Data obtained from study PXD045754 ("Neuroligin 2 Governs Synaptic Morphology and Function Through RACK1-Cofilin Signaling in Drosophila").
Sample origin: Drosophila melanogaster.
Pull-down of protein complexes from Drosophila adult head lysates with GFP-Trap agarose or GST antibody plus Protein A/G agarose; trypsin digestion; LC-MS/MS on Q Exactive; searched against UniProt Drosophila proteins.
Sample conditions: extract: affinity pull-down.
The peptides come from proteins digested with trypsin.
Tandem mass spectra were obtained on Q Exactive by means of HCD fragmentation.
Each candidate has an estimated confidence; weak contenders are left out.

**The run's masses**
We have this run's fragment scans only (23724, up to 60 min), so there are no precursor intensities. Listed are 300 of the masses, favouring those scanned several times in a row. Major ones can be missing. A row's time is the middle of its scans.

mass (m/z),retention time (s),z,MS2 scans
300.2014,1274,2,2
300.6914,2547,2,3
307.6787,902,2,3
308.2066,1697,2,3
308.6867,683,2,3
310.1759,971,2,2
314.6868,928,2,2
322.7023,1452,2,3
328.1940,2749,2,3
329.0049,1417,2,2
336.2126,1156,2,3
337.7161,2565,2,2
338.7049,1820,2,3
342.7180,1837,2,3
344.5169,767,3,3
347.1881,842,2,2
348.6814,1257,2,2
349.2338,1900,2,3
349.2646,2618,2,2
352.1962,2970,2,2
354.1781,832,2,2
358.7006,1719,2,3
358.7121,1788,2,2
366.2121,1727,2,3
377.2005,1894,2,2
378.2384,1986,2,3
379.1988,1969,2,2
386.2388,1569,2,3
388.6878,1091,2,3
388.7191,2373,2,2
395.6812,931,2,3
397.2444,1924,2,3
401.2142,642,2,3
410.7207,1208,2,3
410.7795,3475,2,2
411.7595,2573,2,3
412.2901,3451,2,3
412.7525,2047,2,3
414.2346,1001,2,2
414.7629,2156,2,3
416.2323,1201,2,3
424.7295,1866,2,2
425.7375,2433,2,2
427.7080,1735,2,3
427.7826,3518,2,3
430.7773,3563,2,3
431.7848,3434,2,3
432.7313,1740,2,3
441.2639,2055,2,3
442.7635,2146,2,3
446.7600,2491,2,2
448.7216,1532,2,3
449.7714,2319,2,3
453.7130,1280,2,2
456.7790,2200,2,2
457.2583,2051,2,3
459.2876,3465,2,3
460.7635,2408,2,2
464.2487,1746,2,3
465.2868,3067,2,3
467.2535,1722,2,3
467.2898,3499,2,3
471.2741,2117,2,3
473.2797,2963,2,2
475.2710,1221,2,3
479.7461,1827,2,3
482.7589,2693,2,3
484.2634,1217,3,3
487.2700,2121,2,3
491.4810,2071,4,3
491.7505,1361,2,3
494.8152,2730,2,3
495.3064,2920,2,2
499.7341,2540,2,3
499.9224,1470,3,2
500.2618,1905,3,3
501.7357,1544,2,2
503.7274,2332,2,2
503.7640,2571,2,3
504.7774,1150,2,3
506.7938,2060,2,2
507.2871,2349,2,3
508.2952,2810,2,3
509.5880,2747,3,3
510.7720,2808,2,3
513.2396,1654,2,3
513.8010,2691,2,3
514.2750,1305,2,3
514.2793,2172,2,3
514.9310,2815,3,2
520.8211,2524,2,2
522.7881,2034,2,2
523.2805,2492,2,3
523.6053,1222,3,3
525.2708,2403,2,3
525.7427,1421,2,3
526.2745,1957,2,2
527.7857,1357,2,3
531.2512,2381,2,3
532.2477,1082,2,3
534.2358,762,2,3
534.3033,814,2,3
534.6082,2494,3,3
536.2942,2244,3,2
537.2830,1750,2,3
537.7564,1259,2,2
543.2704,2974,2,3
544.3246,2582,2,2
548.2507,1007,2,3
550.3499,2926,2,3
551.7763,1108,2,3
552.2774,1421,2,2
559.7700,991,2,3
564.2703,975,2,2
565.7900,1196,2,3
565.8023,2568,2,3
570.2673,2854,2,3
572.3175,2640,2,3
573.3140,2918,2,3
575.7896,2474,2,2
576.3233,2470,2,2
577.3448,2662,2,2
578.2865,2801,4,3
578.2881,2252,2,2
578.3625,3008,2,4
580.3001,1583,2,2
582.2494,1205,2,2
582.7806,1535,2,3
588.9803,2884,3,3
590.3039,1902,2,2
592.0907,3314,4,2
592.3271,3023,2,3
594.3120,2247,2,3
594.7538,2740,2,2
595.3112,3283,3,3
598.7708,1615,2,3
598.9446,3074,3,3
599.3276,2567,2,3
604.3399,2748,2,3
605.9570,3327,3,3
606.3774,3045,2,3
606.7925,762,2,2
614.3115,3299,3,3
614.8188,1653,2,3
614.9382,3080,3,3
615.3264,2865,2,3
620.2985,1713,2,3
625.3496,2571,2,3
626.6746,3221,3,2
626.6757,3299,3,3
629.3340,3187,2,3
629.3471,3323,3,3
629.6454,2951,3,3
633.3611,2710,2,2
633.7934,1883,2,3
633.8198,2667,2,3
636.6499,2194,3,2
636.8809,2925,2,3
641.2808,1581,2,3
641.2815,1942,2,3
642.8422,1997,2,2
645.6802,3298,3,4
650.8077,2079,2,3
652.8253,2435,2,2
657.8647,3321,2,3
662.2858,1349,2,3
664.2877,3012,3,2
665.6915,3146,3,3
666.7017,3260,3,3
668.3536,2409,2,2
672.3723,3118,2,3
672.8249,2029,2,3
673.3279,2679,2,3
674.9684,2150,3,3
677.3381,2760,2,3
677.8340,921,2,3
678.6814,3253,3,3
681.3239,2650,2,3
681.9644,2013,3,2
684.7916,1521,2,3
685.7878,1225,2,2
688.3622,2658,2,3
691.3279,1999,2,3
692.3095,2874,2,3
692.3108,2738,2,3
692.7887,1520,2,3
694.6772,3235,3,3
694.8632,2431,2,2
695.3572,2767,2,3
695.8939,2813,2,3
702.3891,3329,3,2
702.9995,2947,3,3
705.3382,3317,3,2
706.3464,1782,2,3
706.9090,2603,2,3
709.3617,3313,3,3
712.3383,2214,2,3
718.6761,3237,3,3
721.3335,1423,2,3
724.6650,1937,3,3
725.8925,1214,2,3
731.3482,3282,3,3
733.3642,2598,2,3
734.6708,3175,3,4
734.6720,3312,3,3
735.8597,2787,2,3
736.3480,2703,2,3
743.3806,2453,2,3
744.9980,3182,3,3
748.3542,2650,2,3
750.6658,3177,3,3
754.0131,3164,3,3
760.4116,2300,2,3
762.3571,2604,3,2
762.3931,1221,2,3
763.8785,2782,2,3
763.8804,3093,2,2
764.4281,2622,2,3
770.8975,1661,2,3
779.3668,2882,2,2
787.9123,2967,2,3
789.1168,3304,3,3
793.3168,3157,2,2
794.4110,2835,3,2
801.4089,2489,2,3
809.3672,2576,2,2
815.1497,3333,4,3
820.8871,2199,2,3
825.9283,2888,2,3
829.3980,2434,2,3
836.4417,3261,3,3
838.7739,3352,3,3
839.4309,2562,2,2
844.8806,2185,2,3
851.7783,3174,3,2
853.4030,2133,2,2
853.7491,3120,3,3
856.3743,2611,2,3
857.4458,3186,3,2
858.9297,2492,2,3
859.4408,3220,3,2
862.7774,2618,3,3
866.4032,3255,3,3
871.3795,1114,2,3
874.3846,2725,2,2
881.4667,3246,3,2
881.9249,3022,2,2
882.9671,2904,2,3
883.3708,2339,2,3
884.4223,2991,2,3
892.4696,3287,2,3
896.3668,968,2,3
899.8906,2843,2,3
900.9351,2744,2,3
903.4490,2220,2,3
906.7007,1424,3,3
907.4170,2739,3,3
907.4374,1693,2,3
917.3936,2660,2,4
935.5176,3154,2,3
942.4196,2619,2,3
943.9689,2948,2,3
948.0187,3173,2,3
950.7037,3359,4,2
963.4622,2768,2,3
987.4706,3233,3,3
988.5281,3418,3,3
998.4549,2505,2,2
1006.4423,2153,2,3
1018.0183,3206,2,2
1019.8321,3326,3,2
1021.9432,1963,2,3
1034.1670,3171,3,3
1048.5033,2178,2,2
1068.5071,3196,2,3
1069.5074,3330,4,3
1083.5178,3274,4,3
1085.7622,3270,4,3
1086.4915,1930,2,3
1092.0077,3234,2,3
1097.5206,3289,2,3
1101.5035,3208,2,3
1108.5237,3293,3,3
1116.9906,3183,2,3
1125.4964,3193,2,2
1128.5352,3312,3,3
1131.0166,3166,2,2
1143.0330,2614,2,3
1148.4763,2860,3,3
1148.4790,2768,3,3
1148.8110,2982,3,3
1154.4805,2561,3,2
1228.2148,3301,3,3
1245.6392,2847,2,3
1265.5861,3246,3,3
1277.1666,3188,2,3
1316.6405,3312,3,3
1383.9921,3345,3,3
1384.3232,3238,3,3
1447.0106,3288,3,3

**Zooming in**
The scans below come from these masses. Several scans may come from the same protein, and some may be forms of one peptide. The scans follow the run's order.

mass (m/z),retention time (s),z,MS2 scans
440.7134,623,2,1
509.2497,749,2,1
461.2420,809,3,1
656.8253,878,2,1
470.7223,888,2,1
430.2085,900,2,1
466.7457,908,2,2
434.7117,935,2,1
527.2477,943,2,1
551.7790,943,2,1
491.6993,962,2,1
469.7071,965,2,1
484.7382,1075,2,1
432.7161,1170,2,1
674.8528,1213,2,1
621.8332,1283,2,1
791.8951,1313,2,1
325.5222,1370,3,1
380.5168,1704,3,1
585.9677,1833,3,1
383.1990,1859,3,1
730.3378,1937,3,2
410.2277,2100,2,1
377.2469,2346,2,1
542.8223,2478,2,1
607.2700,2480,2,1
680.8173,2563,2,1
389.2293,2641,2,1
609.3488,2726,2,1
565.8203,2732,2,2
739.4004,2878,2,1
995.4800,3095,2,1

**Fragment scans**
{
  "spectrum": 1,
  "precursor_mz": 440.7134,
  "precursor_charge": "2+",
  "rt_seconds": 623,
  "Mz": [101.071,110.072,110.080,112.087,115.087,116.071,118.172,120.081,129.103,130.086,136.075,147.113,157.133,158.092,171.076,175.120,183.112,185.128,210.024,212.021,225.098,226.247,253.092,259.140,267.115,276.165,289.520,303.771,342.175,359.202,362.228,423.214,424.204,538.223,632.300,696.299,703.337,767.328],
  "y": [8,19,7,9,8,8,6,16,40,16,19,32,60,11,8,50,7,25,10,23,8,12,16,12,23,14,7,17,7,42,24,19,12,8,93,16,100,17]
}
Candidates, best first:
  IAGTDM[Oxidation]TR 99%
Peaks accounted for:
112.087: immonium R-NH3
157.133: a2
158.092: y1-NH3
175.120: y1
185.128: b2
259.140: y2-NH3
276.165: y2
359.202: y3-CH4SO
538.223: y4
632.300: y6-CH4SO
696.299: y6
703.337: y7-CH4SO
767.328: y7

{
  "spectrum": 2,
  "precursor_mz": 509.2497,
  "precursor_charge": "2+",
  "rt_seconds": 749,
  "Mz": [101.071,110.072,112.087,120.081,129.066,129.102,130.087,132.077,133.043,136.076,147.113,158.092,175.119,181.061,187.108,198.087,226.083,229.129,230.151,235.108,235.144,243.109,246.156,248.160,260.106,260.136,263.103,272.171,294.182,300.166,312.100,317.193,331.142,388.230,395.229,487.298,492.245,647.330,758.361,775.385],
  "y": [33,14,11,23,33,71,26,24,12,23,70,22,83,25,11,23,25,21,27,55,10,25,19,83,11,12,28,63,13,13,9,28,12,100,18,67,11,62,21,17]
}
Candidates, best first:
  GANQC[Carbamidomethyl]VAAAR 99%
Peaks accounted for:
101.071: a2
112.087: immonium R-NH3
129.066: b2
133.043: immonium C(cam)
158.092: y1-NH3
175.119: y1
226.083: b3-NH3
229.129: y2-NH3
243.109: b3
246.156: y2
260.106: int(C[Carbamidomethyl]V)
300.166: y3-NH3
317.193: y3
331.142: int(C[Carbamidomethyl]VA)
388.230: y4
487.298: y5
647.330: y6
758.361: y7-NH3
775.385: y7

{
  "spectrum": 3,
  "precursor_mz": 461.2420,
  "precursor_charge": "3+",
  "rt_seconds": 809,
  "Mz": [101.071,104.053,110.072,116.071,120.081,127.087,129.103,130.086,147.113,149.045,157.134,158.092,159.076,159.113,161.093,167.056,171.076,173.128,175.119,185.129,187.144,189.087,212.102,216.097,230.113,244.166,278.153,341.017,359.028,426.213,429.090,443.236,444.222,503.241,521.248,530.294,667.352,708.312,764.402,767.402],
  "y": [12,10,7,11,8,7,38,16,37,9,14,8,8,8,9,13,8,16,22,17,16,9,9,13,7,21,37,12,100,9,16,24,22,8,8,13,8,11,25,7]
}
Candidates, best first:
  LSTSQTPHGQTPK 90%
Peaks accounted for:
101.071: immonium Q
110.072: immonium H
129.103: y1-H2O
130.086: y1-NH3
147.113: y1
173.128: a2
244.166: y2
521.248: int(PHGQT)
530.294: y5
667.352: y6
764.402: y7

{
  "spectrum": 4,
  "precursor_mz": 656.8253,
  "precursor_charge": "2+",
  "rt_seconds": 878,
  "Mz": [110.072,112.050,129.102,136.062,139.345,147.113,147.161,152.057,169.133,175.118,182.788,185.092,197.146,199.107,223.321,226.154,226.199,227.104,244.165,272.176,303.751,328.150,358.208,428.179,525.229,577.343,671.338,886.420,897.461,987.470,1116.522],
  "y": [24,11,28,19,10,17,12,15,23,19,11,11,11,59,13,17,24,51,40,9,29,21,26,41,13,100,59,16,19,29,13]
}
Candidates, best first:
  VPETTNPSENPK 99%
Peaks accounted for:
129.102: y1-H2O
147.113: y1
169.133: a2
226.154: y2-H2O
244.165: y2
328.150: int(PET)
358.208: y3
428.179: int(NPSE)
525.229: int(PSENP)
671.338: y6
886.420: y8
987.470: y9
1116.522: y10

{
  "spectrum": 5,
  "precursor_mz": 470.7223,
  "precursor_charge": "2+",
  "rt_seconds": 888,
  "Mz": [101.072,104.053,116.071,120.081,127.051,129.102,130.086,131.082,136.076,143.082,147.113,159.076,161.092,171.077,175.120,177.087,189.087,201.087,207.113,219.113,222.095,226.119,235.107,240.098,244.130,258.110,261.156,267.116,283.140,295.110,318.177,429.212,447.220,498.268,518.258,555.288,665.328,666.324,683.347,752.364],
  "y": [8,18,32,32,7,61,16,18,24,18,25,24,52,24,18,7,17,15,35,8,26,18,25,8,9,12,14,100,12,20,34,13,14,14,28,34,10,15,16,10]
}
Candidates, best first:
  TSSFAEGNK 99%
Peaks accounted for:
120.081: immonium F
129.102: y1-H2O
130.086: y1-NH3
147.113: y1
161.092: a2
171.077: b2-H2O
189.087: b2
244.130: y2-NH3
258.110: b3-H2O
261.156: y2
318.177: y3
429.212: y4-H2O
447.220: y4
518.258: y5
665.328: y6
752.364: y7

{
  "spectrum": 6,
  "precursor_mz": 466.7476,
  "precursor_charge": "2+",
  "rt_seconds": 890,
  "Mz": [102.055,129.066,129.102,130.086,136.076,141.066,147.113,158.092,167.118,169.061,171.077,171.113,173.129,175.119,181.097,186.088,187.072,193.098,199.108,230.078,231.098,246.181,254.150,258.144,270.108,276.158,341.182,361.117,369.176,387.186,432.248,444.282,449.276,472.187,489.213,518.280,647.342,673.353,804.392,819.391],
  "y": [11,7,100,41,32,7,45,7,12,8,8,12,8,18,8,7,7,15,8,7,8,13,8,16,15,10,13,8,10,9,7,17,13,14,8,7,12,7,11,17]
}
Candidates, best first:
  KMDNPTVK 99%
Peaks accounted for:
129.102: y1-H2O
130.086: y1-NH3
147.113: y1
246.181: y2
361.117: int(MDN)
444.282: y4
472.187: b4-NH3
489.213: b4
673.353: y6
804.392: y7

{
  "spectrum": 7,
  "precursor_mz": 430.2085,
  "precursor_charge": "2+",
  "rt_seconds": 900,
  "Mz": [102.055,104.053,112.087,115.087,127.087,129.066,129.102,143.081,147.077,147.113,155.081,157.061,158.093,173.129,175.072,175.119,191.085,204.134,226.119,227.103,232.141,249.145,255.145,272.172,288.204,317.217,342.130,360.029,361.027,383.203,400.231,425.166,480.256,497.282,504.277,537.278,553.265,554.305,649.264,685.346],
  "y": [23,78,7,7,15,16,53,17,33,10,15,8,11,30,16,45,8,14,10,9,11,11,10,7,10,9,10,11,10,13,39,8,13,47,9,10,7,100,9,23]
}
Candidates, best first:
  SSMGPPQR 99%
Peaks accounted for:
104.053: immonium M
112.087: immonium R-NH3
127.087: int(GP-CO)
147.077: a2
155.081: int(GP)
157.061: b2-H2O
158.093: y1-NH3
175.072: b2
175.119: y1
226.119: int(PQ)
249.145: y4^2
383.203: y3-NH3
400.231: y3
480.256: y4-NH3
497.282: y4
537.278: y5-NH3
554.305: y5
685.346: y6

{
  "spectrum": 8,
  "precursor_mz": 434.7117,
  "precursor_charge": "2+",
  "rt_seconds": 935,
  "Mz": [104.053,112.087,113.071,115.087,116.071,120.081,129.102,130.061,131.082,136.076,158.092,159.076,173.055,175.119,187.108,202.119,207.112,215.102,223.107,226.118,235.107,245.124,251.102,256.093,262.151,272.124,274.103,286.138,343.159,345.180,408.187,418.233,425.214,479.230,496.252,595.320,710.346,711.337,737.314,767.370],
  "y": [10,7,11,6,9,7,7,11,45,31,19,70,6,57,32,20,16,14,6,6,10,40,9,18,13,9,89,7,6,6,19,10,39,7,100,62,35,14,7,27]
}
Candidates, best first:
  TGDVAYSR 99%
Peaks accounted for:
112.087: immonium R-NH3
131.082: a2
136.076: immonium Y
158.092: y1-NH3
159.076: b2
173.055: int(GD)
175.119: y1
187.108: int(DV-CO)
207.112: int(AY-CO)
215.102: int(DV)
223.107: int(YS-CO)
235.107: int(AY)
245.124: y2-NH3
251.102: int(YS)
256.093: b3-H2O
262.151: y2
272.124: int(GDV)
274.103: b3
286.138: int(DVA)
343.159: int(GDVA)
408.187: y3-NH3
425.214: y3
479.230: y4-NH3
496.252: y4
595.320: y5
710.346: y6
767.370: y7

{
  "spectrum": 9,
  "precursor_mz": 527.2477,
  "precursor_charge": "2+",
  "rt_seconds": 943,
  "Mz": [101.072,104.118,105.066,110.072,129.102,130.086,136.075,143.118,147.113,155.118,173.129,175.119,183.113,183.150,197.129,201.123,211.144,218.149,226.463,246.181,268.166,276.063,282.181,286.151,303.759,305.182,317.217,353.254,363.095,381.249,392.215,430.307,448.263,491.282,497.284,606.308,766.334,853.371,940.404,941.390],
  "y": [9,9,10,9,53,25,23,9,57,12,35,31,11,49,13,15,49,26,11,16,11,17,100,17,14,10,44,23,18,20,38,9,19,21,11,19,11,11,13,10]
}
Candidates, best first:
  LSSC[Carbamidomethyl]DVSSAK 99%
Peaks accounted for:
129.102: y1-H2O
130.086: y1-NH3
147.113: y1
173.129: a2
183.113: b2-H2O
201.123: b2
218.149: y2
305.182: y3
363.095: int(SC[Carbamidomethyl]D)
392.215: y4
491.282: y5
606.308: y6
766.334: y7
853.371: y8
940.404: y9

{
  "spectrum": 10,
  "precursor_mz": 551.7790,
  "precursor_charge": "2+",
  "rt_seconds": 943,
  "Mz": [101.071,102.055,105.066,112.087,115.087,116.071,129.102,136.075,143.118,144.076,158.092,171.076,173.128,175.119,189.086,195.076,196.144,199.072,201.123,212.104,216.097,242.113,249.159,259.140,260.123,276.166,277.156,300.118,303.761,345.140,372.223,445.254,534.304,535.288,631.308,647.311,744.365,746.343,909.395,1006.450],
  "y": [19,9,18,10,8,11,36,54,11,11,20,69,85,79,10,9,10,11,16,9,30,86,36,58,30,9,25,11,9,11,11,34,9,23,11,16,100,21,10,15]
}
Candidates, best first:
  TSAVPSDAQAR 99%
Peaks accounted for:
101.071: immonium Q
112.087: immonium R-NH3
158.092: y1-NH3
171.076: b2-H2O
175.119: y1
189.086: b2
242.113: b3-H2O
260.123: b3
300.118: int(PSD)
445.254: y4
647.311: y6
744.365: y7

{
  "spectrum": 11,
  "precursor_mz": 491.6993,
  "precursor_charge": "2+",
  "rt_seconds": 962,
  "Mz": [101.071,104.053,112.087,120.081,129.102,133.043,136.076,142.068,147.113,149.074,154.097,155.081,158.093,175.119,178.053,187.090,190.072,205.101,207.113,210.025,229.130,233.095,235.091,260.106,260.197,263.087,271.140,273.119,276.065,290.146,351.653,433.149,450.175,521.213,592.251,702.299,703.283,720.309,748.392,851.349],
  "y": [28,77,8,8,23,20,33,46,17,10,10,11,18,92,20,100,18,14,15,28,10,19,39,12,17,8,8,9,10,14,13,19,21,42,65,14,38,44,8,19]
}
Candidates, best first:
  MMQAAC[Carbamidomethyl]DR 99%
Peaks accounted for:
101.071: immonium Q
104.053: immonium M
112.087: immonium R-NH3
133.043: immonium C(cam)
158.093: y1-NH3
175.119: y1
235.091: a2
260.106: int(MQ)
263.087: b2
271.140: int(QAA)
273.119: y2-NH3
276.065: int(C[Carbamidomethyl]D)
290.146: y2
351.653: y6-H2O^2
433.149: y3-NH3
450.175: y3
521.213: y4
592.251: y5
702.299: y6-H2O
703.283: y6-NH3
720.309: y6
851.349: y7

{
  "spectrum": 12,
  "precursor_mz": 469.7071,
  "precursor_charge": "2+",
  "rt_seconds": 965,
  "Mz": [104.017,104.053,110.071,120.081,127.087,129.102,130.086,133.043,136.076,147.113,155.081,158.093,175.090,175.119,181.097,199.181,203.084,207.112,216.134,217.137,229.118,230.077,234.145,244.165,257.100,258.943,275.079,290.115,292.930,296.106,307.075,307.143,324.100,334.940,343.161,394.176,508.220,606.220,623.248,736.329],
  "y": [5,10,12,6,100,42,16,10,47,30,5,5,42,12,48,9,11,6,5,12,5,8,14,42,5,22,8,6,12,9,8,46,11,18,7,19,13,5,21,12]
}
Candidates, best first:
  AMIDNC[Carbamidomethyl]SK 99%
Peaks accounted for:
104.053: immonium M
129.102: y1-H2O
130.086: y1-NH3
133.043: immonium C(cam)
147.113: y1
175.090: a2
203.084: b2
216.134: y2-H2O
234.145: y2
343.161: int(IDN)
394.176: y3
508.220: y4
606.220: y5-NH3
623.248: y5
736.329: y6

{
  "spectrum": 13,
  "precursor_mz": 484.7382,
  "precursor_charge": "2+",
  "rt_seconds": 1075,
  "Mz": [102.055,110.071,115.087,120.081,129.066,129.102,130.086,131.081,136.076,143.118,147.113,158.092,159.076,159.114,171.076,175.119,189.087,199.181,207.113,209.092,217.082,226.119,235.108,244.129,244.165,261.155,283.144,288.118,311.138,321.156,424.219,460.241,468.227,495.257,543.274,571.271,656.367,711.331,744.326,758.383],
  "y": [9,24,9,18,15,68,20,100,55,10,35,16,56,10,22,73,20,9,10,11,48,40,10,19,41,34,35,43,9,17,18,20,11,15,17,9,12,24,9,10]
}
Candidates, best first:
  SAVSEAYNK 99%
Peaks accounted for:
102.055: immonium E
129.102: y1-H2O
130.086: y1-NH3
131.081: a2
136.076: immonium Y
147.113: y1
159.076: b2
244.129: y2-NH3
261.155: y2
288.118: int(SEA)
424.219: y3
495.257: y4
711.331: y6

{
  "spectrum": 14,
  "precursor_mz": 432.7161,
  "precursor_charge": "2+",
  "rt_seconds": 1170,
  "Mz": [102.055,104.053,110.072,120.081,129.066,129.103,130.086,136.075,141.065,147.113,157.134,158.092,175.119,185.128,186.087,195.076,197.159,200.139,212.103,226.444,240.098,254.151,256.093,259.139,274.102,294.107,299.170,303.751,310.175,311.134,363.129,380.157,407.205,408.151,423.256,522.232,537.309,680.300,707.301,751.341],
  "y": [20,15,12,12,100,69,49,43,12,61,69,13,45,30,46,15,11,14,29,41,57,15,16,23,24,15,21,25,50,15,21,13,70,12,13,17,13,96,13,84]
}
Against scan 1, this peptide measures about 15.99 Da lighter. The peaks in common include that scan's b2 and y1. Shifted by that mass: scan 1's y4 to 522.232, y6 to 680.300, y7 to 751.341.
Candidates, best first:
  IAGTDMTR 99%
Peaks accounted for:
104.053: immonium M
157.134: a2
158.092: y1-NH3
175.119: y1
185.128: b2
256.093: int(GTD-H2O)
259.139: y2-NH3
274.102: int(GTD)
407.205: y3
522.232: y4
680.300: y6
751.341: y7

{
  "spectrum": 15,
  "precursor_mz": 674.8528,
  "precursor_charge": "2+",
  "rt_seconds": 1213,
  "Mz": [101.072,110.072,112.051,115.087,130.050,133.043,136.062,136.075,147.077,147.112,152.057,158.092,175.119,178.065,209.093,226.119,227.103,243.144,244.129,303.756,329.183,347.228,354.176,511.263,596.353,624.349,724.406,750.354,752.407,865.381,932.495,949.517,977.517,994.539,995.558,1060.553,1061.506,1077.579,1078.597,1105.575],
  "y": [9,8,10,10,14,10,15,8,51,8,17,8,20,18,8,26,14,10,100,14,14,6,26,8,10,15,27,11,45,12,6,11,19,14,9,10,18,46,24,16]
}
Candidates, best first:
  RPEQLQPQQPQ 99%
Peaks accounted for:
101.072: immonium Q
130.050: y1-NH3
147.077: y1
226.119: y2-H2O
227.103: y2-NH3
244.129: y2
354.176: y3-H2O
511.263: b4
596.353: a5
624.349: b5
724.406: a6
752.407: b6
949.517: a8
977.517: b8
1077.579: a9
1105.575: b9

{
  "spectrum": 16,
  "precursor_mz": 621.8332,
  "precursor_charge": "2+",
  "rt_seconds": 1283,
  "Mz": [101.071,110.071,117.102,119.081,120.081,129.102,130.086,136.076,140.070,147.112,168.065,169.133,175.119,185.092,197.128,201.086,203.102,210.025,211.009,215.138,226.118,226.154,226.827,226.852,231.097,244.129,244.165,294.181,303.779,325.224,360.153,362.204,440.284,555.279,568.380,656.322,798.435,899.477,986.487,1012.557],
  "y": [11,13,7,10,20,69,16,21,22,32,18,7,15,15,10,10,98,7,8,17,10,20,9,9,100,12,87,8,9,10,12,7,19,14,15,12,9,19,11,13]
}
Candidates, best first:
  TELTDDKPVPK 99%
Peaks accounted for:
129.102: y1-H2O
130.086: y1-NH3
147.112: y1
169.133: int(PV-CO)
197.128: int(PV)
203.102: a2
215.138: int(LT)
226.154: y2-H2O
231.097: b2
244.129: int(DK)
244.165: y2
294.181: int(PVP)
325.224: y3-H2O
440.284: y4
568.380: y5
798.435: y7
899.477: y8
1012.557: y9

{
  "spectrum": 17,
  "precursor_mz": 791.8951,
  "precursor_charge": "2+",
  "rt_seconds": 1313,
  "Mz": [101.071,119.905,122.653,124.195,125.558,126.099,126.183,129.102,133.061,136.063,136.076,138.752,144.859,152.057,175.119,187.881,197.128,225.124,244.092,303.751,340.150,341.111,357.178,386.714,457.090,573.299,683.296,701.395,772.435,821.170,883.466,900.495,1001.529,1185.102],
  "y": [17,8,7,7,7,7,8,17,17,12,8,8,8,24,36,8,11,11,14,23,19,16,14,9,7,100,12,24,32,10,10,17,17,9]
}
Candidates, best first:
  [Gln->pyro-Glu]-QLDQNTQAKPTAER 99%
Peaks accounted for:
101.071: immonium Q
175.119: y1
197.128: a2
225.124: b2
244.092: int(DQ)
340.150: b3
357.178: int(LDQ)
386.714: y7^2
573.299: y5
683.296: b6
701.395: y6
772.435: y7
883.466: y8-NH3
900.495: y8
1001.529: y9

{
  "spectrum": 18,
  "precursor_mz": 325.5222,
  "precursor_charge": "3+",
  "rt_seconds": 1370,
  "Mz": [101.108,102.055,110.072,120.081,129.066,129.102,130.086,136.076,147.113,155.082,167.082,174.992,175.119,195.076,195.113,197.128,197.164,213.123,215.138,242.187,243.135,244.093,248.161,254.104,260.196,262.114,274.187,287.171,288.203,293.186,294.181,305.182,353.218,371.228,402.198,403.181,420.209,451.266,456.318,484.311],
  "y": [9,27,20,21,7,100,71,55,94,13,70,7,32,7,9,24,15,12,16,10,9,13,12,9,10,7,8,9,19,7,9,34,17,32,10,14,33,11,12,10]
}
Candidates, best first:
  KLGC[Carbamidomethyl]GAQLK 40%
  IEFEPIVK 10%
Peaks accounted for (top candidate):
101.108: a1
129.102: y1-H2O
130.086: y1-NH3
147.113: y1
242.187: b2
260.196: y2
371.228: y3-NH3

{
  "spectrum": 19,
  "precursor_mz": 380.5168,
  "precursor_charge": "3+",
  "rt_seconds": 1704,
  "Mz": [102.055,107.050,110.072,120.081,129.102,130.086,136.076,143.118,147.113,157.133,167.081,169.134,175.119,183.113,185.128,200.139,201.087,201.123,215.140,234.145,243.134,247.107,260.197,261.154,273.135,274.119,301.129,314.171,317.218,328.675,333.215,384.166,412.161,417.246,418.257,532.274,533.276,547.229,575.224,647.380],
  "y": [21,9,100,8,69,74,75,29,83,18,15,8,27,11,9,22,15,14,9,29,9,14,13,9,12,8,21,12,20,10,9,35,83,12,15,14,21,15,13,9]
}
Candidates, best first:
  EYHYETGIK 90%
Peaks accounted for:
102.055: a1
110.072: immonium H
129.102: y1-H2O
130.086: y1-NH3
136.076: immonium Y
147.113: y1
201.123: y4-NH3^2
260.197: y2
273.135: int(YH-CO)
301.129: int(YH)
317.218: y3
412.161: b6^2
575.224: b4-H2O

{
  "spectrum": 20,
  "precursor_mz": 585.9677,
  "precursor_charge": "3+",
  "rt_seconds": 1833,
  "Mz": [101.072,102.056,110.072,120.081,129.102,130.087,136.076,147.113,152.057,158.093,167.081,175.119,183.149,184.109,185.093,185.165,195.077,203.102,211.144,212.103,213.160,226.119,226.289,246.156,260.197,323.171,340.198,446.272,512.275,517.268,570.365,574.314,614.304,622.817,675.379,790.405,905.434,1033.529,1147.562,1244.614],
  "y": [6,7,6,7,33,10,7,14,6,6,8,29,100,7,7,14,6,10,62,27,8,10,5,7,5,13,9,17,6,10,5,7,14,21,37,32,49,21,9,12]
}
Candidates, best first:
  PLVSDPNKDDTQSLAR 99%
Peaks accounted for:
101.072: immonium Q
158.093: y1-NH3
175.119: y1
183.149: a2
184.109: int(PN-CO)
185.165: int(LV-CO)
211.144: b2
212.103: int(PN)
213.160: int(LV)
246.156: y2
340.198: int(PNK)
446.272: y4
512.275: b5
517.268: y9^2
614.304: y11-NH3^2
622.817: y11^2
675.379: y6
790.405: y7
905.434: y8
1033.529: y9
1147.562: y10
1244.614: y11

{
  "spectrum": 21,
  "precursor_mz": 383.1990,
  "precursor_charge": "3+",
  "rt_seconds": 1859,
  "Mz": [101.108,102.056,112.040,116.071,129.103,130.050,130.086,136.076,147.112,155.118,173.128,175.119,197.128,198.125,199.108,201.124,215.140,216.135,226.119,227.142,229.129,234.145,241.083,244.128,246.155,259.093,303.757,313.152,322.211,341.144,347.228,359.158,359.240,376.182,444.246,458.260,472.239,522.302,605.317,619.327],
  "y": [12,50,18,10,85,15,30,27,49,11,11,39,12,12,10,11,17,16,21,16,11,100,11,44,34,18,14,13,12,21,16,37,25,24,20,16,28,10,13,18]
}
Candidates, best first:
  KDDIAEEISK 99%
Peaks accounted for:
101.108: a1
102.056: immonium E
129.103: y1-H2O
130.086: y1-NH3
147.112: y1
173.128: int(IS-CO)
201.124: int(IS)
216.135: a2
226.119: b2-H2O
234.145: y2
241.083: int(EE-H2O)
244.128: b2
259.093: int(EE)
341.144: b3-H2O
347.228: y3
359.158: b3
444.246: a4
458.260: y4-H2O
472.239: b4
605.317: y5

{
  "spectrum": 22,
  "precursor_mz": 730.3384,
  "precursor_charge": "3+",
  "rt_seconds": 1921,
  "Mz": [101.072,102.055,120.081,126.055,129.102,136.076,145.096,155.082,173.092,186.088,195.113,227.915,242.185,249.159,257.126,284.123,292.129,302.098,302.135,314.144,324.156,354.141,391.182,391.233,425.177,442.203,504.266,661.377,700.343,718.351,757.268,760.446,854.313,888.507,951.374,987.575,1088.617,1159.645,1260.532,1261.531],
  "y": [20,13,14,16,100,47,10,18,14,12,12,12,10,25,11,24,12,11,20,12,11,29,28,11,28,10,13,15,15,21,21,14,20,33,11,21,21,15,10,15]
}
Candidates, best first: unidentified

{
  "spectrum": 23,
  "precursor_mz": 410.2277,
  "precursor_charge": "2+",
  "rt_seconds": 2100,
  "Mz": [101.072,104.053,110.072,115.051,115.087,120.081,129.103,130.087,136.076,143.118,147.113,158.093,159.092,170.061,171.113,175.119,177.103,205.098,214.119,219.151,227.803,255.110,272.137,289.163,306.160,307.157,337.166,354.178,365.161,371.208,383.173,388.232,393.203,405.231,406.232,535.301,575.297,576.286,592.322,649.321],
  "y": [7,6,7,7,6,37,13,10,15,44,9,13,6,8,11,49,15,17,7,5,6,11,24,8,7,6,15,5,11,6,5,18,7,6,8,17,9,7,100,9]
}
Candidates, best first:
  GGIGFVNR 99%
Peaks accounted for:
115.051: b2
120.081: immonium F
143.118: int(GI-CO)
158.093: y1-NH3
171.113: int(GI)
175.119: y1
177.103: int(GF-CO)
205.098: int(GF)
214.119: int(VN)
272.137: y2-NH3
289.163: y2
371.208: y3-NH3
388.232: y3
535.301: y4
575.297: y5-NH3
592.322: y5

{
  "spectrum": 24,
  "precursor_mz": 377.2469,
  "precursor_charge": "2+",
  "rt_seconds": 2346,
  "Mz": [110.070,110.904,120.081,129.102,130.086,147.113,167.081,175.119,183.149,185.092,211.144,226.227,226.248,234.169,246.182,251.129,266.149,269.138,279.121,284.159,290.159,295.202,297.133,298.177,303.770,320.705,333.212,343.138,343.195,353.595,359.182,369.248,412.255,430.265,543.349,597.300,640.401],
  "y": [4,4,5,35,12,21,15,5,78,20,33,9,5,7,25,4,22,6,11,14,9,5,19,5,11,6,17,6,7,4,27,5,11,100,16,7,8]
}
Candidates, best first:
  LPLPSVK 99%
Peaks accounted for:
129.102: y1-H2O
130.086: y1-NH3
147.113: y1
167.081: int(PS-H2O)
183.149: a2
185.092: int(PS)
211.144: b2
246.182: y2
266.149: int(PSV-H2O)
284.159: int(PSV)
298.177: int(LPS)
320.705: y6^2
333.212: y3
412.255: y4-H2O
430.265: y4
543.349: y5
640.401: y6

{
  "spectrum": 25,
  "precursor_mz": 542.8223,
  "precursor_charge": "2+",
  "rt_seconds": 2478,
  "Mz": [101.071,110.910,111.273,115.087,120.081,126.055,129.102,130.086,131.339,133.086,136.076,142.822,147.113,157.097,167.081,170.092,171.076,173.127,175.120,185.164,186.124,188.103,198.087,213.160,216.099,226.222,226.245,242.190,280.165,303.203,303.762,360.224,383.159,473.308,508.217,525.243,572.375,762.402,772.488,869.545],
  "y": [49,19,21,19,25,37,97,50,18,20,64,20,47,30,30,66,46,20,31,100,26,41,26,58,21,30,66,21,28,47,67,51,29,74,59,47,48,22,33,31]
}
Candidates, best first:
  QSPSLVLGGVK 99%
Peaks accounted for:
101.071: a1
129.102: y1-H2O
130.086: y1-NH3
147.113: y1
188.103: a2
198.087: b2-H2O
216.099: b2
303.203: y3
360.224: y4
383.159: b4-NH3
473.308: y5
572.375: y6
772.488: y8
869.545: y9

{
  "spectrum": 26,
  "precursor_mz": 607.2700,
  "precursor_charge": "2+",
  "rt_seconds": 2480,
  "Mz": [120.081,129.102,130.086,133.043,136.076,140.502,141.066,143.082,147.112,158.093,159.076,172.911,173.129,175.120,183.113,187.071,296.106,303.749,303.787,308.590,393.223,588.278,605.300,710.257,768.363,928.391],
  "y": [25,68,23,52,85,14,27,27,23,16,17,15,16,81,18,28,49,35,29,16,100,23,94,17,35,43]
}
Candidates, best first:
  ADVC[Carbamidomethyl]YPDFAR 99%
Peaks accounted for:
120.081: immonium F
133.043: immonium C(cam)
136.076: immonium Y
158.093: y1-NH3
159.076: a2
175.120: y1
187.071: b2
393.223: y3
588.278: y5-NH3
605.300: y5
768.363: y6
928.391: y7

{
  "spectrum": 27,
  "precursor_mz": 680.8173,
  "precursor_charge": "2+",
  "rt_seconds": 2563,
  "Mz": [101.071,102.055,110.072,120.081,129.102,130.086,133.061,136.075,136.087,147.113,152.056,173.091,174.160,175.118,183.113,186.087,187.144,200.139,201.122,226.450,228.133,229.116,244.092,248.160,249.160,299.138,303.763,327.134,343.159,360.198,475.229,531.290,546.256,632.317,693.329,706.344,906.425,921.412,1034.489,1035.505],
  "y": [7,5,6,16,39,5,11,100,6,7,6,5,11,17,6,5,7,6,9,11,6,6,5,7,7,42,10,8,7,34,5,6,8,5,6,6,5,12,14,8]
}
Candidates, best first:
  YYLNNFADGQR 99%
Peaks accounted for:
101.071: immonium Q
120.081: immonium F
136.075: immonium Y
175.118: y1
186.087: int(GQ)
200.139: int(LN-CO)
228.133: int(LN)
244.092: int(ADG)
299.138: a2
327.134: b2
360.198: y3
475.229: y4
546.256: y5
693.329: y6
921.412: y8
1034.489: y9

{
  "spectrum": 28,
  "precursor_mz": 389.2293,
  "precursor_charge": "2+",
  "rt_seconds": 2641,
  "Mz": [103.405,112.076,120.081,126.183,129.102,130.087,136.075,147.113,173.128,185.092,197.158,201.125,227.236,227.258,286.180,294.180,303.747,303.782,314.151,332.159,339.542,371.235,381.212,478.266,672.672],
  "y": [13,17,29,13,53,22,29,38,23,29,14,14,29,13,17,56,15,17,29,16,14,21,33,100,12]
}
Candidates, best first:
  LSVPSFK 98%
Peaks accounted for:
120.081: immonium F
129.102: y1-H2O
130.087: y1-NH3
147.113: y1
173.128: a2
185.092: int(PS)
201.125: b2
294.180: y2
314.151: int(PSF-H2O)
332.159: int(PSF)
381.212: y3
478.266: y4

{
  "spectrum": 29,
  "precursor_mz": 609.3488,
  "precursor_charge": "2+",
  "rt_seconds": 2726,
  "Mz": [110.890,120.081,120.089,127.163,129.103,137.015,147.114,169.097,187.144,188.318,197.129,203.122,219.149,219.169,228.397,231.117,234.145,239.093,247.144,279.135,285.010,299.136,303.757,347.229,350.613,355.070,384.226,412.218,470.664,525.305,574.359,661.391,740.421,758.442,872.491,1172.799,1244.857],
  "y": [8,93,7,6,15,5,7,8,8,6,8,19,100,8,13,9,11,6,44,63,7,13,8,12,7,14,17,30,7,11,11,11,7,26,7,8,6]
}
Candidates, best first:
  FVVNPSGGLISK 99%
Peaks accounted for:
120.081: immonium F
129.103: y1-H2O
147.114: y1
219.149: a2
234.145: y2
247.144: b2
299.136: int(NPS)
347.229: y3
412.218: int(PSGGL)
525.305: int(PSGGLI)
574.359: y6
661.391: y7
740.421: y8-H2O
758.442: y8
872.491: y9

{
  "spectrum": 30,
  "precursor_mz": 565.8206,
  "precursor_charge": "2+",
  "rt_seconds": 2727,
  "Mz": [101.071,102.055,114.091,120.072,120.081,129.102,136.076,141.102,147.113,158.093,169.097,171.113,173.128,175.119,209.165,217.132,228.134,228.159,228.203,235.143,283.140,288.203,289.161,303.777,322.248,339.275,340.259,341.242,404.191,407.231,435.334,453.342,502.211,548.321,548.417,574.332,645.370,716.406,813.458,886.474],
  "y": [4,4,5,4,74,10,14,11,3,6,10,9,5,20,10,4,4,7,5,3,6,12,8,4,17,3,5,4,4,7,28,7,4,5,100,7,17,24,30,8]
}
Candidates, best first:
  LGFPAANSVVR 99%
Peaks accounted for:
120.081: immonium F
158.093: y1-NH3
171.113: b2
175.119: y1
407.231: y8^2
574.332: y5
645.370: y6
716.406: y7
813.458: y8

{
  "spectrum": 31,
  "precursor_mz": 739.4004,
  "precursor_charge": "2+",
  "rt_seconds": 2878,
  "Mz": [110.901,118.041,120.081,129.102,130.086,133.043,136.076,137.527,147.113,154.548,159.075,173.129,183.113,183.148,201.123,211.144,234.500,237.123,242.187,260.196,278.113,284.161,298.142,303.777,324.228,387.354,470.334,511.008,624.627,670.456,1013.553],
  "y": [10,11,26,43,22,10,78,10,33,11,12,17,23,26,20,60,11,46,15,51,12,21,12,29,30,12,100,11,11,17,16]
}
Candidates, best first:
  ISTYNNDSLPIIK 99%
Peaks accounted for:
129.102: y1-H2O
130.086: y1-NH3
136.076: immonium Y
147.113: y1
173.129: a2
183.113: b2-H2O
183.148: int(LP-CO)
201.123: b2
211.144: int(LP)
242.187: y2-H2O
260.196: y2
278.113: int(YN)
284.161: b3-H2O
324.228: int(LPI)
470.334: y4
670.456: y6
1013.553: y9

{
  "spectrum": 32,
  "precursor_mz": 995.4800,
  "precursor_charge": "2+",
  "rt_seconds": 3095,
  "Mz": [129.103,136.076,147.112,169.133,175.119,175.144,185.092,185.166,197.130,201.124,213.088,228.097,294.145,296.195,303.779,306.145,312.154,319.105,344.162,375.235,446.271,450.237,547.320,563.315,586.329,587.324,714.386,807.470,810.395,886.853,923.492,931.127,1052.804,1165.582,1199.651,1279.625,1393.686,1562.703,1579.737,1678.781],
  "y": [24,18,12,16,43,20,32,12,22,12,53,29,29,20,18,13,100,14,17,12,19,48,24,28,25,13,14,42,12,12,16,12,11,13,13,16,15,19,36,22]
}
Candidates, best first:
  DPVVGENNNEDFLTASLR 99%
Peaks accounted for:
169.133: int(PV-CO)
175.119: y1
185.092: a2
197.130: int(PV)
201.124: int(SL)
213.088: b2
294.145: b3-H2O
296.195: int(PVV)
312.154: b3
375.235: y3
446.271: y4
450.237: b5-H2O
547.320: y5
807.470: y7
1165.582: y10
1279.625: y11
1562.703: y14-NH3
1579.737: y14
1678.781: y15

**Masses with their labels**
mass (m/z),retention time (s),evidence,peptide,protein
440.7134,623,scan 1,IAGTDM[Oxidation]TR,ScpX
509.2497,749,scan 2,GANQC[Carbamidomethyl]VAAAR,Ribokinase (O77425)
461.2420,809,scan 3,LSTSQTPHGQTPK,whd
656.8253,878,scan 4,VPETTNPSENPK,uncNacbeta
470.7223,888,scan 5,TSSFAEGNK,sgg
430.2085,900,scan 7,SSMGPPQR,RpL10Ab
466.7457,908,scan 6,KMDNPTVK,Gpo1
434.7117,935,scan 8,TGDVAYSR,Gpo1
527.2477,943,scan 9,LSSC[Carbamidomethyl]DVSSAK,Ribokinase (O77425)
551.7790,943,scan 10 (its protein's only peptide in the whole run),TSAVPSDAQAR,Ssdp (rests on one peptide)
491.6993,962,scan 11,MMQAAC[Carbamidomethyl]DR,whd
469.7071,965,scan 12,AMIDNC[Carbamidomethyl]SK,CPT2
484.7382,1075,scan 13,SAVSEAYNK,CPT2
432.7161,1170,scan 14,IAGTDMTR,ScpX
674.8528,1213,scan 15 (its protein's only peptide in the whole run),RPEQLQPQQPQ,Piezo (rests on one peptide)
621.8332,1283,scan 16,TELTDDKPVPK,CG7860
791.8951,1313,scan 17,[Gln->pyro-Glu]-QLDQNTQAKPTAER,uncNacbeta
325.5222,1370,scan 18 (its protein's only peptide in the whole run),KLGC[Carbamidomethyl]GAQLK (only a guess),"HDC07888 (Q6ILZ8), if the peptide is right (rests on one peptide)"
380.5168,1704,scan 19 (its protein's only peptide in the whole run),EYHYETGIK,"Uncharacterized protein, isoform C (Q9VEY0) (rests on one peptide)"
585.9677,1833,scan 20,PLVSDPNKDDTQSLAR,Gpo1
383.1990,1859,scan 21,KDDIAEEISK,Cnx99A
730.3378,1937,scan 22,unknown,-
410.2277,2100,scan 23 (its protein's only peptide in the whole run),GGIGFVNR,Kr-h2 (rests on one peptide)
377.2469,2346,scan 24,LPLPSVK,whd
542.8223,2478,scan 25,QSPSLVLGGVK,sgg
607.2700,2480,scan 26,ADVC[Carbamidomethyl]YPDFAR,ScpX
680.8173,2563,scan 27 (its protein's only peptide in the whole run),YYLNNFADGQR,Sac1 (rests on one peptide)
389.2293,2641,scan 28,LSVPSFK,HDAC6
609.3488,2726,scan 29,FVVNPSGGLISK,ScpX
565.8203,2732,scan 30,LGFPAANSVVR,ScpX
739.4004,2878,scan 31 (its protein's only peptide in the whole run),ISTYNNDSLPIIK,IP15841p (Q29QY5) (rests on one peptide)
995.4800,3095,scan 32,DPVVGENNNEDFLTASLR,HDAC6

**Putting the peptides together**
- Scans 1, 14, 26, 29 and 30: 4 peptides of Sterol carrier protein 2 (ScpX, Q9VJ43). These scans cover residues 23-32, 267-274, 334-345 and 397-407 of its 544 residues.
- Scans 2 and 9: 2 peptides of Ribokinase (Dmel\CG13369, O77425). These scans cover residues 43-52 and 119-128 of its 304 residues.
- Scans 3, 11 and 24: 3 peptides of carnitine O-palmitoyltransferase (whd, Q9V3K9). These scans cover residues 174-180, 629-636 and 681-693 of its 782 residues.
- Scans 4 and 17: 2 peptides of Transcription factor BTF3 (uncNacbeta, Q9VPR2). These scans cover residues 191-202 and 334-347 of its 795 residues.
- Scans 5 and 25: 2 peptides of Protein kinase shaggy (sgg, P18431). These scans cover residues 7-26 of its 514 residues.
- Scans 6, 8 and 20: 3 peptides of Glycerol-3-phosphate dehydrogenase (Gpo1, Q7K569). These scans cover residues 292-299, 396-411 and 688-695 of its 724 residues.
- Scans 12 and 13: 2 peptides of SD01848p (CPT2, Q8MQY1). These scans cover residues 460-468 and 566-573 of its 696 residues.
- Scans 28 and 32: 2 peptides of Protein deacetylase HDAC6 (HDAC6, M9PJN5). These scans cover residues 527-533 and 904-921 of its 1179 residues.